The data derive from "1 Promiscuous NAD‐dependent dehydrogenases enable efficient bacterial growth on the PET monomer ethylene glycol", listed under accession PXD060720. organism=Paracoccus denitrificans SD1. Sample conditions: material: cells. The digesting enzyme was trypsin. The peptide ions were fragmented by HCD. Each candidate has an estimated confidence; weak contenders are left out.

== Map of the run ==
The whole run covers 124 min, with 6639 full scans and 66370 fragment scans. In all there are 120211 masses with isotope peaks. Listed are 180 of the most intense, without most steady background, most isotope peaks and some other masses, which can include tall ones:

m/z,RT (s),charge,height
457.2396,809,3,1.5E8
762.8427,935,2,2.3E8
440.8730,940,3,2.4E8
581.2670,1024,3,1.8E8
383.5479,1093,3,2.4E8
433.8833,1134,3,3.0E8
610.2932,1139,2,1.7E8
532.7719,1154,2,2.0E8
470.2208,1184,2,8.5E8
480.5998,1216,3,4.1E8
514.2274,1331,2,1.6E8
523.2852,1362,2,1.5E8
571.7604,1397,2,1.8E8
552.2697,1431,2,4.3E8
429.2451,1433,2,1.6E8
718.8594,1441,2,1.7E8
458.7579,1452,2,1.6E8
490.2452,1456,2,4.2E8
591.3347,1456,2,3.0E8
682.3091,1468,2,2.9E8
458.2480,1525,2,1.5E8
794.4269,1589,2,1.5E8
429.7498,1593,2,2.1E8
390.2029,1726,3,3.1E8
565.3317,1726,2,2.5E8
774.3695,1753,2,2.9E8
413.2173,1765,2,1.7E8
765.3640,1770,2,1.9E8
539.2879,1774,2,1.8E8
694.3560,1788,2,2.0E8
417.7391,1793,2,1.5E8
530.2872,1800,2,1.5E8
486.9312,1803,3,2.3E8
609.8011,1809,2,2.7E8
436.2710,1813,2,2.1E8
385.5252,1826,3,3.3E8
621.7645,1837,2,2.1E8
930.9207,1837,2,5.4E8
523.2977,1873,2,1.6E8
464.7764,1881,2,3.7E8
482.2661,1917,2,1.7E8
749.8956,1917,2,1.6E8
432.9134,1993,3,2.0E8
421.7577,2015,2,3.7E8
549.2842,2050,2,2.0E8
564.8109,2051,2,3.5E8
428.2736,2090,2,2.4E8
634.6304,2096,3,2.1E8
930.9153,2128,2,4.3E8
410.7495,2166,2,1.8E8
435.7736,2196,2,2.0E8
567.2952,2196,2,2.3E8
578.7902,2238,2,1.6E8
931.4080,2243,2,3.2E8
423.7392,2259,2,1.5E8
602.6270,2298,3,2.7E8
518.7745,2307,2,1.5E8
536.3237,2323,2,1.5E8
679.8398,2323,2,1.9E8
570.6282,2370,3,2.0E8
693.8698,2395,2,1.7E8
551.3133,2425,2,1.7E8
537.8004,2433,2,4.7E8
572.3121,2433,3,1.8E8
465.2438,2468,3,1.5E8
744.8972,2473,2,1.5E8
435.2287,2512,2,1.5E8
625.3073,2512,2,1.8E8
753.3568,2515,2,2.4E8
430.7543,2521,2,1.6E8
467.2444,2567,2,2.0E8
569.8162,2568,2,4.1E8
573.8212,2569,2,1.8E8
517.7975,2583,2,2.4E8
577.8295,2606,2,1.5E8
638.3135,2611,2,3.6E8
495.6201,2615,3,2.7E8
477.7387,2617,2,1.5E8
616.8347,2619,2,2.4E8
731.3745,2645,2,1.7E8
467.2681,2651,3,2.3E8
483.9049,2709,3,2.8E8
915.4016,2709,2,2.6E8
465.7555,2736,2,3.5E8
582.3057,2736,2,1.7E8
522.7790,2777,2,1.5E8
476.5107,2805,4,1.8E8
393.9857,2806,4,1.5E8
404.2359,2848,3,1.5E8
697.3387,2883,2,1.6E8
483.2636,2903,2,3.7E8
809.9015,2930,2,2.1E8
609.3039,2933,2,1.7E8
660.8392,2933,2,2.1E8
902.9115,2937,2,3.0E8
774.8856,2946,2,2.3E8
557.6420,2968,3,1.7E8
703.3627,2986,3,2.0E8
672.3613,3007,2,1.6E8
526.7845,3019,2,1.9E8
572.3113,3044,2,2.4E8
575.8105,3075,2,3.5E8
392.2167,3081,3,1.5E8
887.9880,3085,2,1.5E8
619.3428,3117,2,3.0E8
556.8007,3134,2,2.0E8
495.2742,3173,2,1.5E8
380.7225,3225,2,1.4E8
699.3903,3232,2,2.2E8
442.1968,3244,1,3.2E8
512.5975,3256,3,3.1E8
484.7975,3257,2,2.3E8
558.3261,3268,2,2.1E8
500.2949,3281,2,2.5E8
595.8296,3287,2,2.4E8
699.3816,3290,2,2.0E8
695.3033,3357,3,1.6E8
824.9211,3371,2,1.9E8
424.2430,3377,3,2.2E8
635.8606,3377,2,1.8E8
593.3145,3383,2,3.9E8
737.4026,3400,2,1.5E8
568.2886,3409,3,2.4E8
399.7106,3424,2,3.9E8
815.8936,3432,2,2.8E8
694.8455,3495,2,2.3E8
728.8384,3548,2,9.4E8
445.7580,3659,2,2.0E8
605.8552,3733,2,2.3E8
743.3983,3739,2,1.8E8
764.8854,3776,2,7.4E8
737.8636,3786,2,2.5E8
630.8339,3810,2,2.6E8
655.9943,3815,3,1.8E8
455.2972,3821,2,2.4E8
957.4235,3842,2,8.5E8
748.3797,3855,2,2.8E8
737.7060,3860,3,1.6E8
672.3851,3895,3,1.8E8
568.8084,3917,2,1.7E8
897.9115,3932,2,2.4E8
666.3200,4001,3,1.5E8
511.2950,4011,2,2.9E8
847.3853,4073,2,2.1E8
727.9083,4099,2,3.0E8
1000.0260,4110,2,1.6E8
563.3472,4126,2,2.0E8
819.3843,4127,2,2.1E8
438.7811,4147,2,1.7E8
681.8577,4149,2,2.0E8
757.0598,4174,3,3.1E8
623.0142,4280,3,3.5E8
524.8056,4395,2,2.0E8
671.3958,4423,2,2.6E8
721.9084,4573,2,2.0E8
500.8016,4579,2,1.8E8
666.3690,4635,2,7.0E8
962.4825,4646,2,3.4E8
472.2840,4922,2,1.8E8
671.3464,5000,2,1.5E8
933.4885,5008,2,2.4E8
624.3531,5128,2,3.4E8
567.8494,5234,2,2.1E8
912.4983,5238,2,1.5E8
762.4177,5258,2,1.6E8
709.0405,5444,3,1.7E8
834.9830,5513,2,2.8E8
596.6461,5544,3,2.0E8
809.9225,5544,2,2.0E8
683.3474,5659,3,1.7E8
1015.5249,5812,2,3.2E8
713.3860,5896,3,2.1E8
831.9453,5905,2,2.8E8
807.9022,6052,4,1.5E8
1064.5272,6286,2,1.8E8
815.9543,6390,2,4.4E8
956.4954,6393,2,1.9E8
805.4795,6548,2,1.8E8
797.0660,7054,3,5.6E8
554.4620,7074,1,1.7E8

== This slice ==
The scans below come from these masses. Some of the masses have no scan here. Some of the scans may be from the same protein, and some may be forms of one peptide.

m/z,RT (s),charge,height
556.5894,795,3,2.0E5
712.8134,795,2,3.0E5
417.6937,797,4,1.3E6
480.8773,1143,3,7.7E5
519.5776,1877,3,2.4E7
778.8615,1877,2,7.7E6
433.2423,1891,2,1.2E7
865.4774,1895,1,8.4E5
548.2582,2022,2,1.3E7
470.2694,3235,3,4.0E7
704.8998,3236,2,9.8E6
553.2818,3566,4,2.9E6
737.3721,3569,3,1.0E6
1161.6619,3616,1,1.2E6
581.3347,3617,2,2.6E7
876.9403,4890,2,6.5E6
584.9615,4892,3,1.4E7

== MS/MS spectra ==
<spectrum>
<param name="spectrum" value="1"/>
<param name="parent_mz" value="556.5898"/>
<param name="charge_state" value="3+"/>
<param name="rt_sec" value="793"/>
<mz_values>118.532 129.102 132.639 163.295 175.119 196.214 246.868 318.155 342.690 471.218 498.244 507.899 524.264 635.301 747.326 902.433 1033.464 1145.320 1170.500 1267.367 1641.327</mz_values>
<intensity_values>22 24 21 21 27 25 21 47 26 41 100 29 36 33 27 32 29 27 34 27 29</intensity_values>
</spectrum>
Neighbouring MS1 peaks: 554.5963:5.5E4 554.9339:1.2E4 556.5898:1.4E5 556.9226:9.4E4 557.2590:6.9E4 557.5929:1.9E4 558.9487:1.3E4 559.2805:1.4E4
Fragment assignments: 498.244 (y4); 318.155 (y5++); 635.301 (y5); 1033.464 (b9); 175.119 (y1); 747.326 (b13++)
Matches:
1) SRAESIEEMHHADR	90%
Source protein: Bacterioferritin (Pden_0616, A1AZN4)

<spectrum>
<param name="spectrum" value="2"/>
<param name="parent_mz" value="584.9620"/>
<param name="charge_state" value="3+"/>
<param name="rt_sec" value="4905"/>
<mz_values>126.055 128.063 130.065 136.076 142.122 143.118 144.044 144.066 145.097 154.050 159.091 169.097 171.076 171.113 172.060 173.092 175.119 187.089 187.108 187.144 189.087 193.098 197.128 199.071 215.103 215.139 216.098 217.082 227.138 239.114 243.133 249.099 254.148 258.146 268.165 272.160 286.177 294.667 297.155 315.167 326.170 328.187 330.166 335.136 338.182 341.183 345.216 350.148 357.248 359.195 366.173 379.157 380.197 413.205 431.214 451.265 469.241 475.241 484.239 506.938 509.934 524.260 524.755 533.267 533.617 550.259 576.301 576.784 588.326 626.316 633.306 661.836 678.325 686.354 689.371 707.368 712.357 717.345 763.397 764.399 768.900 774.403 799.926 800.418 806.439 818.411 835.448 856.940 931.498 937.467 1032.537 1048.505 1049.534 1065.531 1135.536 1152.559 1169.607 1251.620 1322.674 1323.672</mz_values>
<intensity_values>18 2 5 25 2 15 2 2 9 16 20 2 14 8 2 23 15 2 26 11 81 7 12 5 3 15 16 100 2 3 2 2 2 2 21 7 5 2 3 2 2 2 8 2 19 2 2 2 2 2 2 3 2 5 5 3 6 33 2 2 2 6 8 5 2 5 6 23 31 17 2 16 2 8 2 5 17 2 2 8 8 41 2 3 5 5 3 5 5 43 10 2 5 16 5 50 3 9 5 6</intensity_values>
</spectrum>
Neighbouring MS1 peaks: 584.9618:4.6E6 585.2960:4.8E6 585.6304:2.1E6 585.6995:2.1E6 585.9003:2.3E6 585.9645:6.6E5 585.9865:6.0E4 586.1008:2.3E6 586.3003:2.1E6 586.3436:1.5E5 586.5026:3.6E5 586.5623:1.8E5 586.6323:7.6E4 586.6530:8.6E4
Fragment assignments: 217.082 (b2); 189.087 (a2); 1152.559 (y8); 937.467 (y6); 774.403 (y5); 475.241 (y3); 588.326 (y4); 187.108 (int. VS); 136.076 (Imm-Y); 576.784 (y8++); 173.092 (int. TA); 268.165 (int. LTA-H2O); 159.091 (Imm-W); 338.182 (y2); 712.357 (y11++); 626.316 (y9++); 216.098 (int. SQ); 1065.531 (y7); 661.836 (y10++); 143.118 (int. AV-CO); 175.119 (y1); 215.139 (int. LT); 197.128 (int. LT-H2O); 187.144 (int. LT-CO); 1251.620 (y9); 145.097 (int. TA-CO); 524.755 (y7-NH3++); 171.113 (int. AV); 330.166 (b3); 768.900 (y12++); 272.160 (int. TAV); 469.241 (y6++); 1323.672 (y10 isotope); 413.205 (b4-H2O); 1322.674 (y10); 1135.536 (y8-NH3); 199.071 (b2-H2O); 431.214 (b4); 533.267 (y7++); 286.177 (int. LTA); 297.155 (int. VSQ-H2O); 1048.505 (y7-NH3); 258.146 (int. AVS); 484.239 (b5-H2O); 315.167 (int. VSQ); 169.097 (int. VS-H2O); 350.148 (int. YW); 243.133 (int. EL); 254.148 (int. TAV-H2O); 359.195 (int. TAVS); 294.667 (y4++)
Matches:
1) SELTAVSQYWLHYR	99%
Source protein: Bacterioferritin (Pden_0616, A1AZN4)
Likely co-fragmented peptide: DVLLHEVWGYNAGVTTHTLETHIYR, 5+, precursor 585.70. Ions: 215.103 (b2); 328.187 (b3); 451.265 (y3); 689.371 (y5); 707.368 (b6); 806.439 (b7); 818.411 (y6); 931.498 (y7); 1049.534 (b9); 1169.607 (y9)

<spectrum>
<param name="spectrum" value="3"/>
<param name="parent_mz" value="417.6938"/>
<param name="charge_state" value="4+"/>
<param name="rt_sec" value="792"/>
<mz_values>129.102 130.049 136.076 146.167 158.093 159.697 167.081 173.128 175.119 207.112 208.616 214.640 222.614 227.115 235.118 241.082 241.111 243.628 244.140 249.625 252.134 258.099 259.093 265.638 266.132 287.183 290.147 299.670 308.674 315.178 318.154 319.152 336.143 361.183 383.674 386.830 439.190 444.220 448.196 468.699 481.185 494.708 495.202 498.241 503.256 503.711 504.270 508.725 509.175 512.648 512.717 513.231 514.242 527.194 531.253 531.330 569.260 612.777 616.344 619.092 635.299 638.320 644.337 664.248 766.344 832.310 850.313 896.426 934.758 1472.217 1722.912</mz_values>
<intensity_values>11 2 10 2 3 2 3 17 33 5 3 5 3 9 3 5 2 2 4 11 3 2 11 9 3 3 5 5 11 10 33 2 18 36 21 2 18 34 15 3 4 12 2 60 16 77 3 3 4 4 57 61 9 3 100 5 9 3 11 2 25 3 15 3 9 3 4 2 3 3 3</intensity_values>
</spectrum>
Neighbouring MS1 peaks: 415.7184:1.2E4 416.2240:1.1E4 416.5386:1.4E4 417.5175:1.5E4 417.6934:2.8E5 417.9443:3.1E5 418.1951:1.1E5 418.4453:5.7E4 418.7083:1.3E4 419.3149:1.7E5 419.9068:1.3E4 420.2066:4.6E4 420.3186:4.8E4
The same neutral mass as scan 1, in a different charge state and at about the same time. Recurring here: that scan's y1, y4, y5 and y5++.
Fragment assignments: 531.253 (b5); 503.711 (y8-H2O++); 498.241 (y4); 512.717 (y8++); 361.183 (y3); 444.220 (b4); 175.119 (y1); 318.154 (y5++); 635.299 (y5); 383.674 (y6++); 439.190 (y7-H2O++); 503.256 (a5); 448.196 (y7++); 644.337 (b6); 259.093 (int. EE); 249.625 (y4++); 616.344 (a6); 315.178 (b3); 227.115 (b2-NH3); 569.260 (y9++); 766.344 (y6); 290.147 (y2); 241.082 (int. EE-H2O); 244.140 (b2); 527.194 (int. EEMH); 612.777 (y10++); 287.183 (a3); 508.725 (b9-NH3++); 222.614 (b4++); 266.132 (b5++); 158.093 (b3++); 241.111 (y4-NH3++)
Matches:
1) SRAESIEEMHHADR	99%
Source protein: Bacterioferritin (Pden_0616, A1AZN4)

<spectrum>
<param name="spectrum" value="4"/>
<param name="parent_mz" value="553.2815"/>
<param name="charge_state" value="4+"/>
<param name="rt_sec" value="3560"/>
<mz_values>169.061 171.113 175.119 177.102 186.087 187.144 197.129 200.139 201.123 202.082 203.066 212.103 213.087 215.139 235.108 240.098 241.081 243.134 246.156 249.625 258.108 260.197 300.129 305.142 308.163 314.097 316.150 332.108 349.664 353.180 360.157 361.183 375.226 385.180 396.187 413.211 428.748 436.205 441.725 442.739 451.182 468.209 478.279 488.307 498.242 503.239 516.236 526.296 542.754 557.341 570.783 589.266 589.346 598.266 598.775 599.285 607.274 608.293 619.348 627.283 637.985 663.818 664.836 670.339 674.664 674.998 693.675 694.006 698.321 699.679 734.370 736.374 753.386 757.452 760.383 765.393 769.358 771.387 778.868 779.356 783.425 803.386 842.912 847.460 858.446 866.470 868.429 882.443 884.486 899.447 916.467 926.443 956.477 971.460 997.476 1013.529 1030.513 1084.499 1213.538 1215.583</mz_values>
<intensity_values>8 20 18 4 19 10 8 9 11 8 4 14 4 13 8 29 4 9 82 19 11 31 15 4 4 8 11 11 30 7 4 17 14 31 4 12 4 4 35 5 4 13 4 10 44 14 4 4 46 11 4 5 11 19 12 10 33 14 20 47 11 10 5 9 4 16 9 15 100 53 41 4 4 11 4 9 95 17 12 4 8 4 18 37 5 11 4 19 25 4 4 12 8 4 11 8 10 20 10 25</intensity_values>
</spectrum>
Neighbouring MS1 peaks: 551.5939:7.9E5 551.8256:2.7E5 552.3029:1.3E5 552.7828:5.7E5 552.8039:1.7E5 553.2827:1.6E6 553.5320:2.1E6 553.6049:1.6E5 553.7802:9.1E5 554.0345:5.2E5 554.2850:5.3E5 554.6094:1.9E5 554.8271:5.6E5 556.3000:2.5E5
Fragment assignments: 698.321 (y6); 769.358 (y7); 246.156 (y2); 699.679 (y19+++); 627.283 (y5); 542.754 (y10++); 498.242 (y4); 441.725 (y8++); 607.274 (y11++); 385.180 (y7++); 349.664 (y6++); 884.486 (b8); 1084.499 (y10); 171.113 (b2); 249.625 (y4++); 186.087 (int. GQ); 598.266 (y11-H2O++); 882.443 (y8); 842.912 (y15++); 175.119 (y1); 361.183 (y3); 300.129 (int. GQN); 215.139 (int. TL); 413.211 (b4); 778.868 (y14++); 866.470 (b8-H2O); 316.150 (int. SDL); 637.985 (y17+++); 332.108 (int. ESD); 997.476 (y9); 187.144 (int. TL-CO); 1213.538 (y11); 663.818 (y12++); 243.134 (int. LE); 956.477 (y17++); 197.129 (int. TL-H2O); 314.097 (int. ESD-H2O); 442.739 (b8++); 664.836 (b12++); 396.187 (b4-NH3); 899.447 (y16++); 526.296 (b5); 916.467 (b17-H2O++); 203.066 (int. SD); 305.142 (y5-H2O++)
Matches:
1) IGQNLKETLESDLAAEHDAR	99%
Source protein: Bacterioferritin (Pden_0616, A1AZN4)

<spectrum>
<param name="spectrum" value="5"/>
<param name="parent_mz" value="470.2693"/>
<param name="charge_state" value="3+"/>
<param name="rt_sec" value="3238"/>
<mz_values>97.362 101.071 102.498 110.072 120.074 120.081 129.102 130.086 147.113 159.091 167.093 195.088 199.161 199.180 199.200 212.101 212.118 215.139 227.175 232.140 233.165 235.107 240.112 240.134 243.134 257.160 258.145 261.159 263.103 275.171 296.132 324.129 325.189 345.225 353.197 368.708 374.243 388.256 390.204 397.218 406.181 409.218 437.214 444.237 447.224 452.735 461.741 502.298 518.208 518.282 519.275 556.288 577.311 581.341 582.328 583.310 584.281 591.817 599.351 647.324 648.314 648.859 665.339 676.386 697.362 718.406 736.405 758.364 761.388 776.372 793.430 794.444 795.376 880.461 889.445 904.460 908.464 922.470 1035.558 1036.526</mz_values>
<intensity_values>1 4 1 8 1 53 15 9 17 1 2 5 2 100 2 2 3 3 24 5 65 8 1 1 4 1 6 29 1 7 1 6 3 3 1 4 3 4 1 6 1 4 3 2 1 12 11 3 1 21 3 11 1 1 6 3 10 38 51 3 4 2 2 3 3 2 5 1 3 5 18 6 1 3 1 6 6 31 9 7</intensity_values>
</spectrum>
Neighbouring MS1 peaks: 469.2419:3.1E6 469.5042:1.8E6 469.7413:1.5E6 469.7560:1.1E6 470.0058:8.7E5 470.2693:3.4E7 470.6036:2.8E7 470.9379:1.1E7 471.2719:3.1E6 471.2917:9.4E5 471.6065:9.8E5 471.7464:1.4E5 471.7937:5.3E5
Fragment assignments: 199.180 (a2); 233.165 (int. IF-CO); 120.081 (Imm-F); 599.351 (y5); 591.817 (y10++); 922.470 (y8); 261.159 (int. IF); 227.175 (b2); 518.282 (y9++); 793.430 (y7); 147.113 (y1); 129.102 (y1-H2O); 452.735 (y8-H2O++); 461.741 (y8++); 130.086 (y1-NH3); 1035.558 (y9); 110.072 (Imm-H); 275.171 (y2); 397.218 (y7++); 258.145 (y2-NH3); 582.328 (y5-NH3); 904.460 (y8-H2O); 324.129 (int. EGH); 736.405 (y6); 195.088 (int. GH); 243.134 (int. LE); 368.708 (y6++); 388.256 (y3); 101.071 (Imm-Q); 374.243 (b3); 215.139 (int. LE-CO); 502.298 (y4); 437.214 (int. LEGH); 325.189 (int. PNL); 212.101 (int. PN); 167.093 (int. GH-CO); 390.204 (int. FLE); 257.160 (y2-H2O); 406.181 (int. GHPN); 447.224 (int. FLEG)
Matches:
1) IIFLEGHPNLQK	99%
Source protein: Bacterioferritin (Pden_0616, A1AZN4)

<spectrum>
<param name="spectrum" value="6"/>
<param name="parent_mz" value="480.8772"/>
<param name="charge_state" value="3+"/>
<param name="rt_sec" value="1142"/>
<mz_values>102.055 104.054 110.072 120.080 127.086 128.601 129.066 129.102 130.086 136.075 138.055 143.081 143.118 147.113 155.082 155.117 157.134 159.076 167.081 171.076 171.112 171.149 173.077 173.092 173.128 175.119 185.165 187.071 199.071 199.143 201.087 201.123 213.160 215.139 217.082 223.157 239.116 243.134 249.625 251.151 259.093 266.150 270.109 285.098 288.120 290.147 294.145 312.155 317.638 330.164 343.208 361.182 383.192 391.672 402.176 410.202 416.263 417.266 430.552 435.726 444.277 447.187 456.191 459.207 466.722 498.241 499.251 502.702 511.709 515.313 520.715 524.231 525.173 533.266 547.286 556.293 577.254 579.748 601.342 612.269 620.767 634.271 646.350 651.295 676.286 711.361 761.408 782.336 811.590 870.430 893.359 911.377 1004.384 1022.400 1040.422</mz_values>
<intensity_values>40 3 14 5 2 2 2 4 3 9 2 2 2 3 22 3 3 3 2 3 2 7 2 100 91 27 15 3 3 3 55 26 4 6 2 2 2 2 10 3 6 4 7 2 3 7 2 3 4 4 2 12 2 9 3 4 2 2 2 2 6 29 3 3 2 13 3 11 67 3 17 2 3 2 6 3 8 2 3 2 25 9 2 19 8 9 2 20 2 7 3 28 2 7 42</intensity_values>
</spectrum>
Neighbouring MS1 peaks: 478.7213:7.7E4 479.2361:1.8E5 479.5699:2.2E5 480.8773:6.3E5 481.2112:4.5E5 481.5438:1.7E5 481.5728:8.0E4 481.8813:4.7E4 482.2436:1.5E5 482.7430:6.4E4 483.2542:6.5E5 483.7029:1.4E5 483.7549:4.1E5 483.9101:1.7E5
Relative to scan 3, the neutral mass is about 227.14 Da lighter. Recurring here: that scan's y1, y2, y3, y4 and y4++.
Fragment assignments: 173.092 (a2); 173.128 (int. SI-CO); 511.709 (y8-H2O++); 201.087 (b2); 1040.422 (y8); 102.055 (Imm-E); 447.187 (y7-H2O++); 911.377 (y7); 175.119 (y1); 201.123 (int. SI); 620.767 (y10++); 782.336 (y6); 520.715 (y8++); 110.072 (Imm-H); 498.241 (y4); 361.182 (y3); 249.625 (y4++); 391.672 (y6++); 577.254 (y9++); 676.286 (y11-H2O++); 290.147 (y2); 270.109 (b3-H2O); 259.093 (int. EE); 215.139 (int. IE-CO); 330.164 (int. ESI); 288.120 (b3); 159.076 (int. AD-CO); 199.071 (int. ES-H2O); 187.071 (int. AD); 459.207 (int. ESIE); 104.054 (Imm-M); 456.191 (y7++); 312.155 (int. ESI-H2O); 243.134 (int. IE); 217.082 (int. ES); 383.192 (b4-H2O)
Matches:
1) AESIEEM(ox)HHADR	60%
2) AESIEEMH(ox)HADR	35%
Positional isomers that this scan does not fully resolve.
Source protein: Bacterioferritin (Pden_0616, A1AZN4)

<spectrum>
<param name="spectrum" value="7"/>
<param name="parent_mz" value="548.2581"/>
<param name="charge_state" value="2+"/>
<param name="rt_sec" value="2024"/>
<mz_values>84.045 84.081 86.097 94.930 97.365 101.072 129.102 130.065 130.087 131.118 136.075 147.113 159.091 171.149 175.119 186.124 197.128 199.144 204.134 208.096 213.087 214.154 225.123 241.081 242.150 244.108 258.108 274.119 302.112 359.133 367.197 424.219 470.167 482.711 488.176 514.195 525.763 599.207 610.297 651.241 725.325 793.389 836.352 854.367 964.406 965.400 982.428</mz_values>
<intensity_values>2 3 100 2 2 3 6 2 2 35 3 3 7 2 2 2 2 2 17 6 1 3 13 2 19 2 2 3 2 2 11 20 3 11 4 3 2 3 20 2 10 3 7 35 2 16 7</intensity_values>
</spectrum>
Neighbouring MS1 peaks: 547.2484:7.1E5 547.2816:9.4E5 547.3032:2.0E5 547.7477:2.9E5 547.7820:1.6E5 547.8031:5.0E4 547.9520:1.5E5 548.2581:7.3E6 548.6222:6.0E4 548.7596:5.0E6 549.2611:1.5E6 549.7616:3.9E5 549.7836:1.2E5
Fragment assignments: 86.097 (Imm-L/I); 854.367 (y7); 610.297 (y5); 424.219 (y4); 242.150 (b2); 204.134 (y2); 965.400 (y8-NH3); 225.123 (b2-NH3); 367.197 (y3); 482.711 (y8-H2O++); 725.325 (y6); 159.091 (Imm-W); 836.352 (y7-H2O); 982.428 (y8); 129.102 (y1-H2O); 488.176 (int. EDWG); 84.081 (Imm-K-NH3); 147.113 (y1); 214.154 (a2); 136.075 (Imm-Y); 274.119 (int. DW-CO); 101.072 (Imm-Q); 186.124 (y2-H2O); 302.112 (int. DW); 258.108 (int. QE); 130.087 (y1-NH3); 84.045 (Imm-E-H2O); 359.133 (int. DWG); 244.108 (int. WG); 964.406 (y8-H2O)
Matches:
1) LQEDWGYGK	99%
Source protein: Bacterioferritin (Pden_0616, A1AZN4)

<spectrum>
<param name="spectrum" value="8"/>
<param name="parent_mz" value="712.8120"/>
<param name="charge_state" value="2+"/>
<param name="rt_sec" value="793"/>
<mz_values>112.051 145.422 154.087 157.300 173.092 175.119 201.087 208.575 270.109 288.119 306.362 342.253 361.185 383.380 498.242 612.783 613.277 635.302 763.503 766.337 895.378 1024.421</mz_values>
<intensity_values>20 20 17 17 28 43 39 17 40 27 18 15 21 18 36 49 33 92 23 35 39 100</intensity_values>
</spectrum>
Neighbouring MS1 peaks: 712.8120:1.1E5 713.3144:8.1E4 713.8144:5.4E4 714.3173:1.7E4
Compared with scan 3, the neutral mass is about 243.14 Da lighter. Recurring here: scan 3's y1, y3, y4, y5, y6 and y10++. Shifted by that mass: that scan's b4 to 201.087 (b2 here), b5 to 288.119 (b3 here).
Fragment assignments: 1024.421 (y8); 635.302 (y5); 612.783 (y10++); 175.119 (y1); 270.109 (b3-H2O); 201.087 (b2); 895.378 (y7); 498.242 (y4); 766.337 (y6); 173.092 (a2); 288.119 (b3); 361.185 (y3)
Matches:
1) AESIEEMHHADR	99%
Source protein: Bacterioferritin (Pden_0616, A1AZN4)

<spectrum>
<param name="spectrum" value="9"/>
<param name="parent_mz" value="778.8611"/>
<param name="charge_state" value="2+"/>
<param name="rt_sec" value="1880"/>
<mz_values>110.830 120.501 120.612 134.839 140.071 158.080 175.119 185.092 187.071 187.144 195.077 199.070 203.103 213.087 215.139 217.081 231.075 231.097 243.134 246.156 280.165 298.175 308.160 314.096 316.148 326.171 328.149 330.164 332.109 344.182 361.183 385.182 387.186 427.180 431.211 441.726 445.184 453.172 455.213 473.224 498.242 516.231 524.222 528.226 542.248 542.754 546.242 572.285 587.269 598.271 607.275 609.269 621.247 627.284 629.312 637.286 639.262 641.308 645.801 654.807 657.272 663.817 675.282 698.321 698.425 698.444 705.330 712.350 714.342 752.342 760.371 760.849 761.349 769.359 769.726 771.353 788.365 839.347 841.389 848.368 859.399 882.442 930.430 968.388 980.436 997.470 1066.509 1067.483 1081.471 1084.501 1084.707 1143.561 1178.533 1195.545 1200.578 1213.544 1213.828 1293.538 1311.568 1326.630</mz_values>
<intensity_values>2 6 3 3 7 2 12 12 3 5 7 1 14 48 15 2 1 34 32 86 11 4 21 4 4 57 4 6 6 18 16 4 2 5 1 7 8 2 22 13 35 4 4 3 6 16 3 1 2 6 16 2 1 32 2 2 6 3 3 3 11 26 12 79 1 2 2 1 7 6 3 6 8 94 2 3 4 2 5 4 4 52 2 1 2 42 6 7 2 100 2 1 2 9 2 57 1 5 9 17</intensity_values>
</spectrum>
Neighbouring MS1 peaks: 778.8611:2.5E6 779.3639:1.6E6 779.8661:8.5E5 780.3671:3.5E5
Against scan 4, this peptide measures about 653.39 Da lighter. The peaks in common include that scan's y8, y8++, y9, y10, y10++, y11, y11++ and y12++. Shifted by that mass: that scan's b8 to 231.097 (b2 here).
Fragment assignments: 1084.501 (y10); 769.359 (y7); 246.156 (y2); 698.321 (y6); 1213.544 (y11); 326.171 (b3-H2O); 882.442 (y8); 213.087 (b2-H2O); 997.470 (y9); 498.242 (y4); 231.097 (b2); 243.134 (int. LE); 627.284 (y5); 663.817 (y12++); 455.213 (b4-H2O); 344.182 (b3); 1326.630 (y12); 607.275 (y11++); 542.754 (y10++); 361.183 (y3); 215.139 (int. TL); 203.103 (a2); 473.224 (b4); 675.282 (b6); 175.119 (y1); 657.272 (b6-H2O); 1311.568 (b12); 441.726 (y8++); 1067.483 (y10-NH3); 714.342 (y13++); 598.271 (y11-H2O++); 330.164 (int. LES); 332.109 (int. ESD); 542.248 (b5-H2O); 841.389 (b8-H2O); 187.144 (int. TL-CO); 788.365 (b7); 314.096 (int. ESD-H2O); 385.182 (y7++); 859.399 (b8); 316.148 (int. SDL); 760.371 (a7); 654.807 (y12-H2O++); 187.071 (int. DA); 217.081 (int. ES); 705.330 (y13-H2O++); 980.436 (y9-NH3); 387.186 (int. SDLA); 453.172 (int. AEHD); 609.269 (y5-H2O); 1178.533 (b11-H2O); 199.070 (int. ES-H2O); 431.211 (int. TLES)
Matches:
1) ETLESDLAAEHDAR	99%
Source protein: Bacterioferritin (Pden_0616, A1AZN4)

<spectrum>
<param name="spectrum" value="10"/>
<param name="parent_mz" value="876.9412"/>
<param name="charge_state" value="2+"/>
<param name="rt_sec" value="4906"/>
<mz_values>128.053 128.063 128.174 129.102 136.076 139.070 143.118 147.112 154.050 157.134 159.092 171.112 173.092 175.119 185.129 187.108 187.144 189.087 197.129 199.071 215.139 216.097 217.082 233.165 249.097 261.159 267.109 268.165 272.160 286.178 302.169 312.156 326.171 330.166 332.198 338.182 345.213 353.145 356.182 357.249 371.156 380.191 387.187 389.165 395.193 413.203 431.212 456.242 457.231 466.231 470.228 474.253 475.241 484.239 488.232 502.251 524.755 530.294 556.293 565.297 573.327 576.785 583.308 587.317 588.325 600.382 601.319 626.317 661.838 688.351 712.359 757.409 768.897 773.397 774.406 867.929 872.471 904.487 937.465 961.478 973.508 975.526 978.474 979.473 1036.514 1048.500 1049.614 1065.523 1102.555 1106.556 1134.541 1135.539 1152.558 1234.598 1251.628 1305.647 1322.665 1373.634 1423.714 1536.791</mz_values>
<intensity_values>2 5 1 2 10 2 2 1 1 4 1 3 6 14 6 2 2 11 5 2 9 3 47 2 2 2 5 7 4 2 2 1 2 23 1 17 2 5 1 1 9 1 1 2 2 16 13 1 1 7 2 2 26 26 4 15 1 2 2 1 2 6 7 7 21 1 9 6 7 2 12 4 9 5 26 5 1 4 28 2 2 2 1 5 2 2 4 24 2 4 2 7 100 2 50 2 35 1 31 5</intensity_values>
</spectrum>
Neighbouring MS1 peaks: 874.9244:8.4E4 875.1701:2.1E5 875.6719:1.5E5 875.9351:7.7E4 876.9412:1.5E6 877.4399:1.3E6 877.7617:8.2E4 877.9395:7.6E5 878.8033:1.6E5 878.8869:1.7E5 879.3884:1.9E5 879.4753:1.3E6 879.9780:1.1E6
The same neutral mass as scan 2, at another charge and at about the same time. Recurring here: that scan's y8, y8++, y9, y9++, y10, y10++, y11++ and y12++.
Fragment assignments: 1152.558 (y8); 1251.628 (y9); 217.082 (b2); 1322.665 (y10); 1423.714 (y11); 937.465 (y6); 475.241 (y3); 774.406 (y5); 484.239 (b5-H2O); 1065.523 (y7); 330.166 (b3); 588.325 (y4); 338.182 (y2); 413.203 (b4-H2O); 502.251 (b5); 175.119 (y1); 431.212 (b4); 712.359 (y11++); 189.087 (a2); 136.076 (Imm-Y); 215.139 (int. LT); 601.319 (b6); 768.897 (y12++); 1135.539 (y8-NH3); 583.308 (b6-H2O); 661.838 (y10++); 268.165 (int. LTA-H2O); 576.785 (y8++); 626.317 (y9++); 173.092 (int. TA); 1536.791 (y12); 979.473 (b9); 867.929 (precursor-H2O++); 197.129 (int. LT-H2O); 272.160 (int. TAV); 171.112 (int. AV); 216.097 (int. SQ); 187.144 (int. LT-CO); 573.327 (a6); 286.178 (int. LTA); 1048.500 (y7-NH3); 199.071 (b2-H2O); 143.118 (int. AV-CO); 302.169 (a3); 688.351 (b7); 1134.541 (y8-H2O); 1305.647 (y10-NH3); 1234.598 (y9-NH3); 474.253 (a5); 187.108 (int. VS); 457.231 (y3-H2O); 312.156 (b3-H2O); 524.755 (y7-NH3++); 159.092 (Imm-W)
Matches:
1) SELTAVSQYWLHYR	99%
Source protein: Bacterioferritin (Pden_0616, A1AZN4)
Likely co-fragmented peptide: ALFANEMAFGIGPAGTGK, 2+, precursor 876.44. Ions: 147.112 (y1); 185.129 (b2); 332.198 (b3); 530.294 (y6); 587.317 (y7); 904.487 (y10); 975.526 (y11)

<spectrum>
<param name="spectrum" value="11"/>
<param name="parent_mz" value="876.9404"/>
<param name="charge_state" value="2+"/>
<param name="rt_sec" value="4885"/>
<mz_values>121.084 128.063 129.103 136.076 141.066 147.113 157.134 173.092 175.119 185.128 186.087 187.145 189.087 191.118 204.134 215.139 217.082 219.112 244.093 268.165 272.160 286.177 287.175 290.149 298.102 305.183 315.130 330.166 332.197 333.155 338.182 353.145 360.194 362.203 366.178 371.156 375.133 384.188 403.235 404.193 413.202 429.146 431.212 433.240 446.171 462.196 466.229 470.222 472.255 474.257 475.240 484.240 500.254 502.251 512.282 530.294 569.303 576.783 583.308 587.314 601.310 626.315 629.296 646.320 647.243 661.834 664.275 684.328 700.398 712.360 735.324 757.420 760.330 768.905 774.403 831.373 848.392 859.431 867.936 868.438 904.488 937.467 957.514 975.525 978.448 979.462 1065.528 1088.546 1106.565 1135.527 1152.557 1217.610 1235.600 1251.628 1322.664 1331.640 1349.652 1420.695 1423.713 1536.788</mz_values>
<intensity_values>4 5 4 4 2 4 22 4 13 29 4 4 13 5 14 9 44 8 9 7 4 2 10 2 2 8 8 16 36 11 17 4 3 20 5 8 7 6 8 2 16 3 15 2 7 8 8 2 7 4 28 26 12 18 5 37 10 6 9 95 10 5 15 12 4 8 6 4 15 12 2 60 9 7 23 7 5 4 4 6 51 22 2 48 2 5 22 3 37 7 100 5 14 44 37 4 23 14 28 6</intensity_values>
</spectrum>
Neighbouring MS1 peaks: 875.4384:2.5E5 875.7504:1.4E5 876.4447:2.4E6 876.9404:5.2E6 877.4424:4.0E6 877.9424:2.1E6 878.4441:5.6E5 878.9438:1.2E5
The same precursor as scan 10 and at about the same time. Shared peaks include that scan's y9, y9++, y10, y10++, y11, y11++, y12 and y12++.
Fragment assignments: 1152.557 (y8); 217.082 (b2); 1251.628 (y9); 1322.664 (y10); 1423.713 (y11); 475.240 (y3); 484.240 (b5-H2O); 774.403 (y5); 1065.528 (y7); 937.467 (y6); 502.251 (b5); 338.182 (y2); 413.202 (b4-H2O); 330.166 (b3); 431.212 (b4); 189.087 (a2); 175.119 (y1); 712.360 (y11++); 583.308 (b6-H2O); 215.139 (int. LT); 661.834 (y10++); 1135.527 (y8-NH3); 768.905 (y12++); 268.165 (int. LTA-H2O); 576.783 (y8++); 868.438 (precursor-H2O++ isotope); 1536.788 (y12); 626.315 (y9++); 173.092 (int. TA); 474.257 (a5); 187.145 (int. LT-CO); 272.160 (int. TAV); 136.076 (Imm-Y); 867.936 (precursor-H2O++); 286.177 (int. LTA)
Matches:
1) SELTAVSQYWLHYR	99%
Source protein: Bacterioferritin (Pden_0616, A1AZN4)
Likely co-fragmented peptide: ALFANEMAFGIGPAGTGK, 2+, precursor 876.44. Ions: 147.113 (y1); 185.128 (b2); 204.134 (y2); 305.183 (y3); 332.197 (b3); 362.203 (y4); 403.235 (b4); 433.240 (y5); 530.294 (y6); 587.314 (y7); 646.320 (b6); 700.398 (y8); 757.420 (y9); 848.392 (b8); 904.488 (y10); 975.525 (y11); 1106.565 (y12); 1235.600 (y13); 1349.652 (y14); 1420.695 (y15)

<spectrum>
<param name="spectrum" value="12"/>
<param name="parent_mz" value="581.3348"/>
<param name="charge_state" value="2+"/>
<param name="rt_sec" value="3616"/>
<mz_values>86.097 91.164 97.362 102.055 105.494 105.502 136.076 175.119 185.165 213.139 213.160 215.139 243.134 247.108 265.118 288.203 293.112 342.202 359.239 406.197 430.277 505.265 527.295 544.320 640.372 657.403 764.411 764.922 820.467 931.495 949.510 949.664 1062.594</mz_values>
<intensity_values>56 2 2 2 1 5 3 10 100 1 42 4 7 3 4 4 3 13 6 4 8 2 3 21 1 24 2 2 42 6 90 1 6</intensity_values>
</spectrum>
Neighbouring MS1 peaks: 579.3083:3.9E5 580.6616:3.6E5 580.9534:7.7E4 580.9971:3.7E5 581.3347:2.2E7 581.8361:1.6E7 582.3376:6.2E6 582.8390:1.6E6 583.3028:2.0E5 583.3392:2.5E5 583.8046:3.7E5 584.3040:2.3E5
Fragment assignments: 185.165 (a2); 949.510 (y8); 86.097 (Imm-L/I); 213.160 (b2); 820.467 (y7); 657.403 (y6); 544.320 (y5); 342.202 (b3); 175.119 (y1); 430.277 (y4); 243.134 (int. IE); 931.495 (y8-H2O); 1062.594 (y9); 359.239 (y3); 265.118 (int. EY-CO); 215.139 (int. IE-CO); 406.197 (int. IEY); 288.203 (y2); 527.295 (y5-NH3); 136.076 (Imm-Y); 293.112 (int. EY); 102.055 (Imm-E); 505.265 (b4); 640.372 (y6-NH3)
Matches:
1) VIEYLNAALR	99%
Source protein: Bacterioferritin (Pden_0616, A1AZN4)

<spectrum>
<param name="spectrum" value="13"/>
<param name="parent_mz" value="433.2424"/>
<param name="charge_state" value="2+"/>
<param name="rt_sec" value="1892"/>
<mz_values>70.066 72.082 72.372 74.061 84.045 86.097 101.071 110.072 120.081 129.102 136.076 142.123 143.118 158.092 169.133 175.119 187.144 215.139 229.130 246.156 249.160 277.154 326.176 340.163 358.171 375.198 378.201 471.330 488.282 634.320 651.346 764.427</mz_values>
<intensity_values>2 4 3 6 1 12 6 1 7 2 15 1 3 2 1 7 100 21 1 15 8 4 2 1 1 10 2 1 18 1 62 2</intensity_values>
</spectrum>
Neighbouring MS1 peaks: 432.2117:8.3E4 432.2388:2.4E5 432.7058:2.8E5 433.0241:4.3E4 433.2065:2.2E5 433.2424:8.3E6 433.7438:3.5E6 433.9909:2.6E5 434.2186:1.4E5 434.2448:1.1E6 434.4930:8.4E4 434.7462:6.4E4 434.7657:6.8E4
Fragment assignments: 187.144 (a2); 651.346 (y5); 215.139 (b2); 488.282 (y4); 136.076 (Imm-Y); 246.156 (y2); 86.097 (Imm-L/I); 375.198 (y3); 249.160 (int. LY-CO); 175.119 (y1); 74.061 (a1); 277.154 (int. LY); 326.176 (y5++); 764.427 (y6); 158.092 (y1-NH3); 378.201 (b3); 229.130 (y2-NH3); 358.171 (y3-NH3); 84.045 (Imm-E-H2O); 634.320 (y5-NH3)
Matches:
1) TLYIEAR	99%
Source protein: Bacterioferritin (Pden_0616, A1AZN4)

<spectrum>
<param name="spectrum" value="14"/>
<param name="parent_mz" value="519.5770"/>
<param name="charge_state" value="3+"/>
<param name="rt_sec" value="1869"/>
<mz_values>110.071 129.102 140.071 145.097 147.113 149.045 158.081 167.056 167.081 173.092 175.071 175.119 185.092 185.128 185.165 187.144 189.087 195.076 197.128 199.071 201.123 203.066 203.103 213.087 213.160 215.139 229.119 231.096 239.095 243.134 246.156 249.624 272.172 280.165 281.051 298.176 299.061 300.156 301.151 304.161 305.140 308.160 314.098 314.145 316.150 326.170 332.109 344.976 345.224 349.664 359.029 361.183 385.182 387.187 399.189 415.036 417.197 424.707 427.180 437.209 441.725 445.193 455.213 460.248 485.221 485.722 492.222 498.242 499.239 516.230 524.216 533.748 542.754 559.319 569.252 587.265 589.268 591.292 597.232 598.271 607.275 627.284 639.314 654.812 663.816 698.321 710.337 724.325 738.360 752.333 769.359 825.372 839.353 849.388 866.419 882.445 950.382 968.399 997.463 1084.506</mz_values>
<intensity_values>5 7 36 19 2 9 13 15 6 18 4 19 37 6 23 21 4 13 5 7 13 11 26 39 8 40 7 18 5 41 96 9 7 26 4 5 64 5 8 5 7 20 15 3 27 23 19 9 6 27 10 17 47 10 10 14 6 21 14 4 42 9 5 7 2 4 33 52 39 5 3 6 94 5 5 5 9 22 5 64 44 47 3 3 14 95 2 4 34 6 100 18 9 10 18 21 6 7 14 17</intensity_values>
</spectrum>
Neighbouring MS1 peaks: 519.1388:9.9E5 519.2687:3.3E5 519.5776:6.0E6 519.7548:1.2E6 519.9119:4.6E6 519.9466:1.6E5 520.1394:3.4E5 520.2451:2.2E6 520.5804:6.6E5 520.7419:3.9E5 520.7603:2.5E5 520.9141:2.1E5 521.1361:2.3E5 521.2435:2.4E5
Same neutral mass as scan 9, at another charge and at about the same time. Shared peaks include that scan's y7++, y8, y8++, y9, y10, y10++, y11++ and y12++.
Fragment assignments: 769.359 (y7); 246.156 (y2); 698.321 (y6); 542.754 (y10++); 598.271 (y11-H2O++); 498.242 (y4); 385.182 (y7++); 627.284 (y5); 607.275 (y11++); 441.725 (y8++); 243.134 (int. LE); 215.139 (int. TL); 499.239 (y9++); 213.087 (b2-H2O); 316.150 (int. SDL); 349.664 (y6++); 203.103 (a2); 326.170 (b3-H2O); 882.445 (y8); 187.144 (int. TL-CO); 332.109 (int. ESD); 175.119 (y1); 231.096 (b2); 1084.506 (y10); 361.183 (y3); 314.098 (int. ESD-H2O); 663.816 (y12++); 997.463 (y9); 201.123 (int. DL-CO); 203.066 (int. SD); 387.187 (int. SDLA); 445.193 (int. LESD); 249.624 (y4++); 229.119 (int. DL); 305.140 (y5-H2O++); 185.128 (int. LA); 533.748 (y10-H2O++); 752.333 (y7-NH3); 197.128 (int. TL-H2O); 455.213 (b4-H2O); 110.071 (Imm-H); 300.156 (int. DLA); 175.071 (int. SD-CO); 314.145 (y5++); 654.812 (y12-H2O++)
Matches:
1) ETLESDLAAEHDAR	99%
Source protein: Bacterioferritin (Pden_0616, A1AZN4)
Likely co-fragmented peptide: TAQFVGMER, 2+, precursor 519.75. Ions: 173.092 (b2); 301.151 (b3); 304.161 (y2); 492.222 (y4); 591.292 (y5); 738.360 (y6); 866.419 (y7)

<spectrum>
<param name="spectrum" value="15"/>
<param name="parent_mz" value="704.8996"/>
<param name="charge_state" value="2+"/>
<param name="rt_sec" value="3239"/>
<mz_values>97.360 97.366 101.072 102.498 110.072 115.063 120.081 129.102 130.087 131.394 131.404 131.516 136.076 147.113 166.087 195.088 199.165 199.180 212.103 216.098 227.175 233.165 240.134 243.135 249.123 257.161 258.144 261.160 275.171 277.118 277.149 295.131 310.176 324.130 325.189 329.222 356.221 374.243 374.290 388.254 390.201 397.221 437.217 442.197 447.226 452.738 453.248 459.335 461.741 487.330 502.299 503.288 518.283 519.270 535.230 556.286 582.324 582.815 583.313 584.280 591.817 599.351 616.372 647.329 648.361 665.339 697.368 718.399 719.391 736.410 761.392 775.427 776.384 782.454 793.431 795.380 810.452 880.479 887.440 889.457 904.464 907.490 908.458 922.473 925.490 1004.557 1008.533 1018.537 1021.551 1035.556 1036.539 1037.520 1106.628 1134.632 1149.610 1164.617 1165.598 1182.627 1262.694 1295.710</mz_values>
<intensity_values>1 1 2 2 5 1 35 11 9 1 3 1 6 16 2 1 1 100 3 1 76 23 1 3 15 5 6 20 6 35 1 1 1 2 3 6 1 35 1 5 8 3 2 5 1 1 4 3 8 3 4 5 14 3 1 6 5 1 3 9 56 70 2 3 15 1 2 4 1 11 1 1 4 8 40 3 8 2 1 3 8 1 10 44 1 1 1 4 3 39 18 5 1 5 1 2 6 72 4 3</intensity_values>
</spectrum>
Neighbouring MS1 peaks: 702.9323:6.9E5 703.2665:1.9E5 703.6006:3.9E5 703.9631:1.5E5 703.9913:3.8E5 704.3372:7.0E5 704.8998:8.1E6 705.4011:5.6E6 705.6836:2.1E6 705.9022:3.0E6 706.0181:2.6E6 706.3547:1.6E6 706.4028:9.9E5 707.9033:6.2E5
Same neutral mass as scan 5, at another charge and at about the same time. Recurring here: scan 5's y6, y7, y7++, y8, y8++, y9, y9++ and y10++.
Fragment assignments: 199.180 (a2); 227.175 (b2); 1182.627 (y10); 599.351 (y5); 591.817 (y10++); 922.473 (y8); 793.431 (y7); 1035.556 (y9); 120.081 (Imm-F); 374.243 (b3); 233.165 (int. IF-CO); 261.160 (int. IF); 147.113 (y1); 648.361 (y11++); 518.283 (y9++); 129.102 (y1-H2O); 736.410 (y6); 130.087 (y1-NH3); 461.741 (y8++); 904.464 (y8-H2O); 810.452 (b7); 782.454 (a7); 390.201 (int. FLE); 275.171 (y2); 1165.598 (y10-NH3); 258.144 (y2-NH3); 110.072 (Imm-H); 582.324 (y5-NH3); 257.161 (y2-H2O); 388.254 (y3); 1134.632 (b10); 503.288 (int. IFLE); 502.299 (y4); 453.248 (int. PNLQ); 1262.694 (b11); 1018.537 (y9-NH3); 397.221 (y7++); 487.330 (b4); 1295.710 (y11); 325.189 (int. PNL); 459.335 (a4); 1021.551 (b9); 243.135 (int. LE); 212.103 (int. PN); 101.072 (Imm-Q); 324.130 (int. EGH); 1164.617 (y10-H2O); 616.372 (b5); 437.217 (int. LEGH); 1106.628 (a10); 582.815 (y10-H2O++); 195.088 (int. GH); 447.226 (int. FLEG); 452.738 (y8-H2O++)
Matches:
1) IIFLEGHPNLQK	99%
Source protein: Bacterioferritin (Pden_0616, A1AZN4)

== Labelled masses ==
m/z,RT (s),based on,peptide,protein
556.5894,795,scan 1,SRAESIEEMHHADR,Bacterioferritin (A1AZN4)
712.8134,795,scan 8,AESIEEMHHADR,Bacterioferritin (A1AZN4)
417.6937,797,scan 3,SRAESIEEMHHADR,Bacterioferritin (A1AZN4)
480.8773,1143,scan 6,AESIEEM(ox)HHADR (site uncertain),Bacterioferritin (A1AZN4)
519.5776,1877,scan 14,ETLESDLAAEHDAR,Bacterioferritin (A1AZN4)
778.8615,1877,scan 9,ETLESDLAAEHDAR,Bacterioferritin (A1AZN4)
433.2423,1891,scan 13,TLYIEAR,Bacterioferritin (A1AZN4)
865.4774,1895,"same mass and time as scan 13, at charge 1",TLYIEAR,Bacterioferritin (A1AZN4)
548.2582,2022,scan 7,LQEDWGYGK,Bacterioferritin (A1AZN4)
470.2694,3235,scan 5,IIFLEGHPNLQK,Bacterioferritin (A1AZN4)
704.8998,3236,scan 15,IIFLEGHPNLQK,Bacterioferritin (A1AZN4)
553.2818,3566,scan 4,IGQNLKETLESDLAAEHDAR,Bacterioferritin (A1AZN4)
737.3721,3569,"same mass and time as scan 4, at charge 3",IGQNLKETLESDLAAEHDAR,Bacterioferritin (A1AZN4)
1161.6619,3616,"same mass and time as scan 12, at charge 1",VIEYLNAALR,Bacterioferritin (A1AZN4)
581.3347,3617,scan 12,VIEYLNAALR,Bacterioferritin (A1AZN4)
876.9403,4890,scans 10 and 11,SELTAVSQYWLHYR,Bacterioferritin (A1AZN4)
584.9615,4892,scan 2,SELTAVSQYWLHYR,Bacterioferritin (A1AZN4)

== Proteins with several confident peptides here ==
- Scans 1, 2, 3, 4, 5, 6, 7, 8, 9, 10, 11, 12, 13, 14 and 15: 9 peptides of Bacterioferritin (Pden_0616, A1AZN4). These scans cover residues 7-39, 44-57, 62-73 and 79-105 of its 161 residues.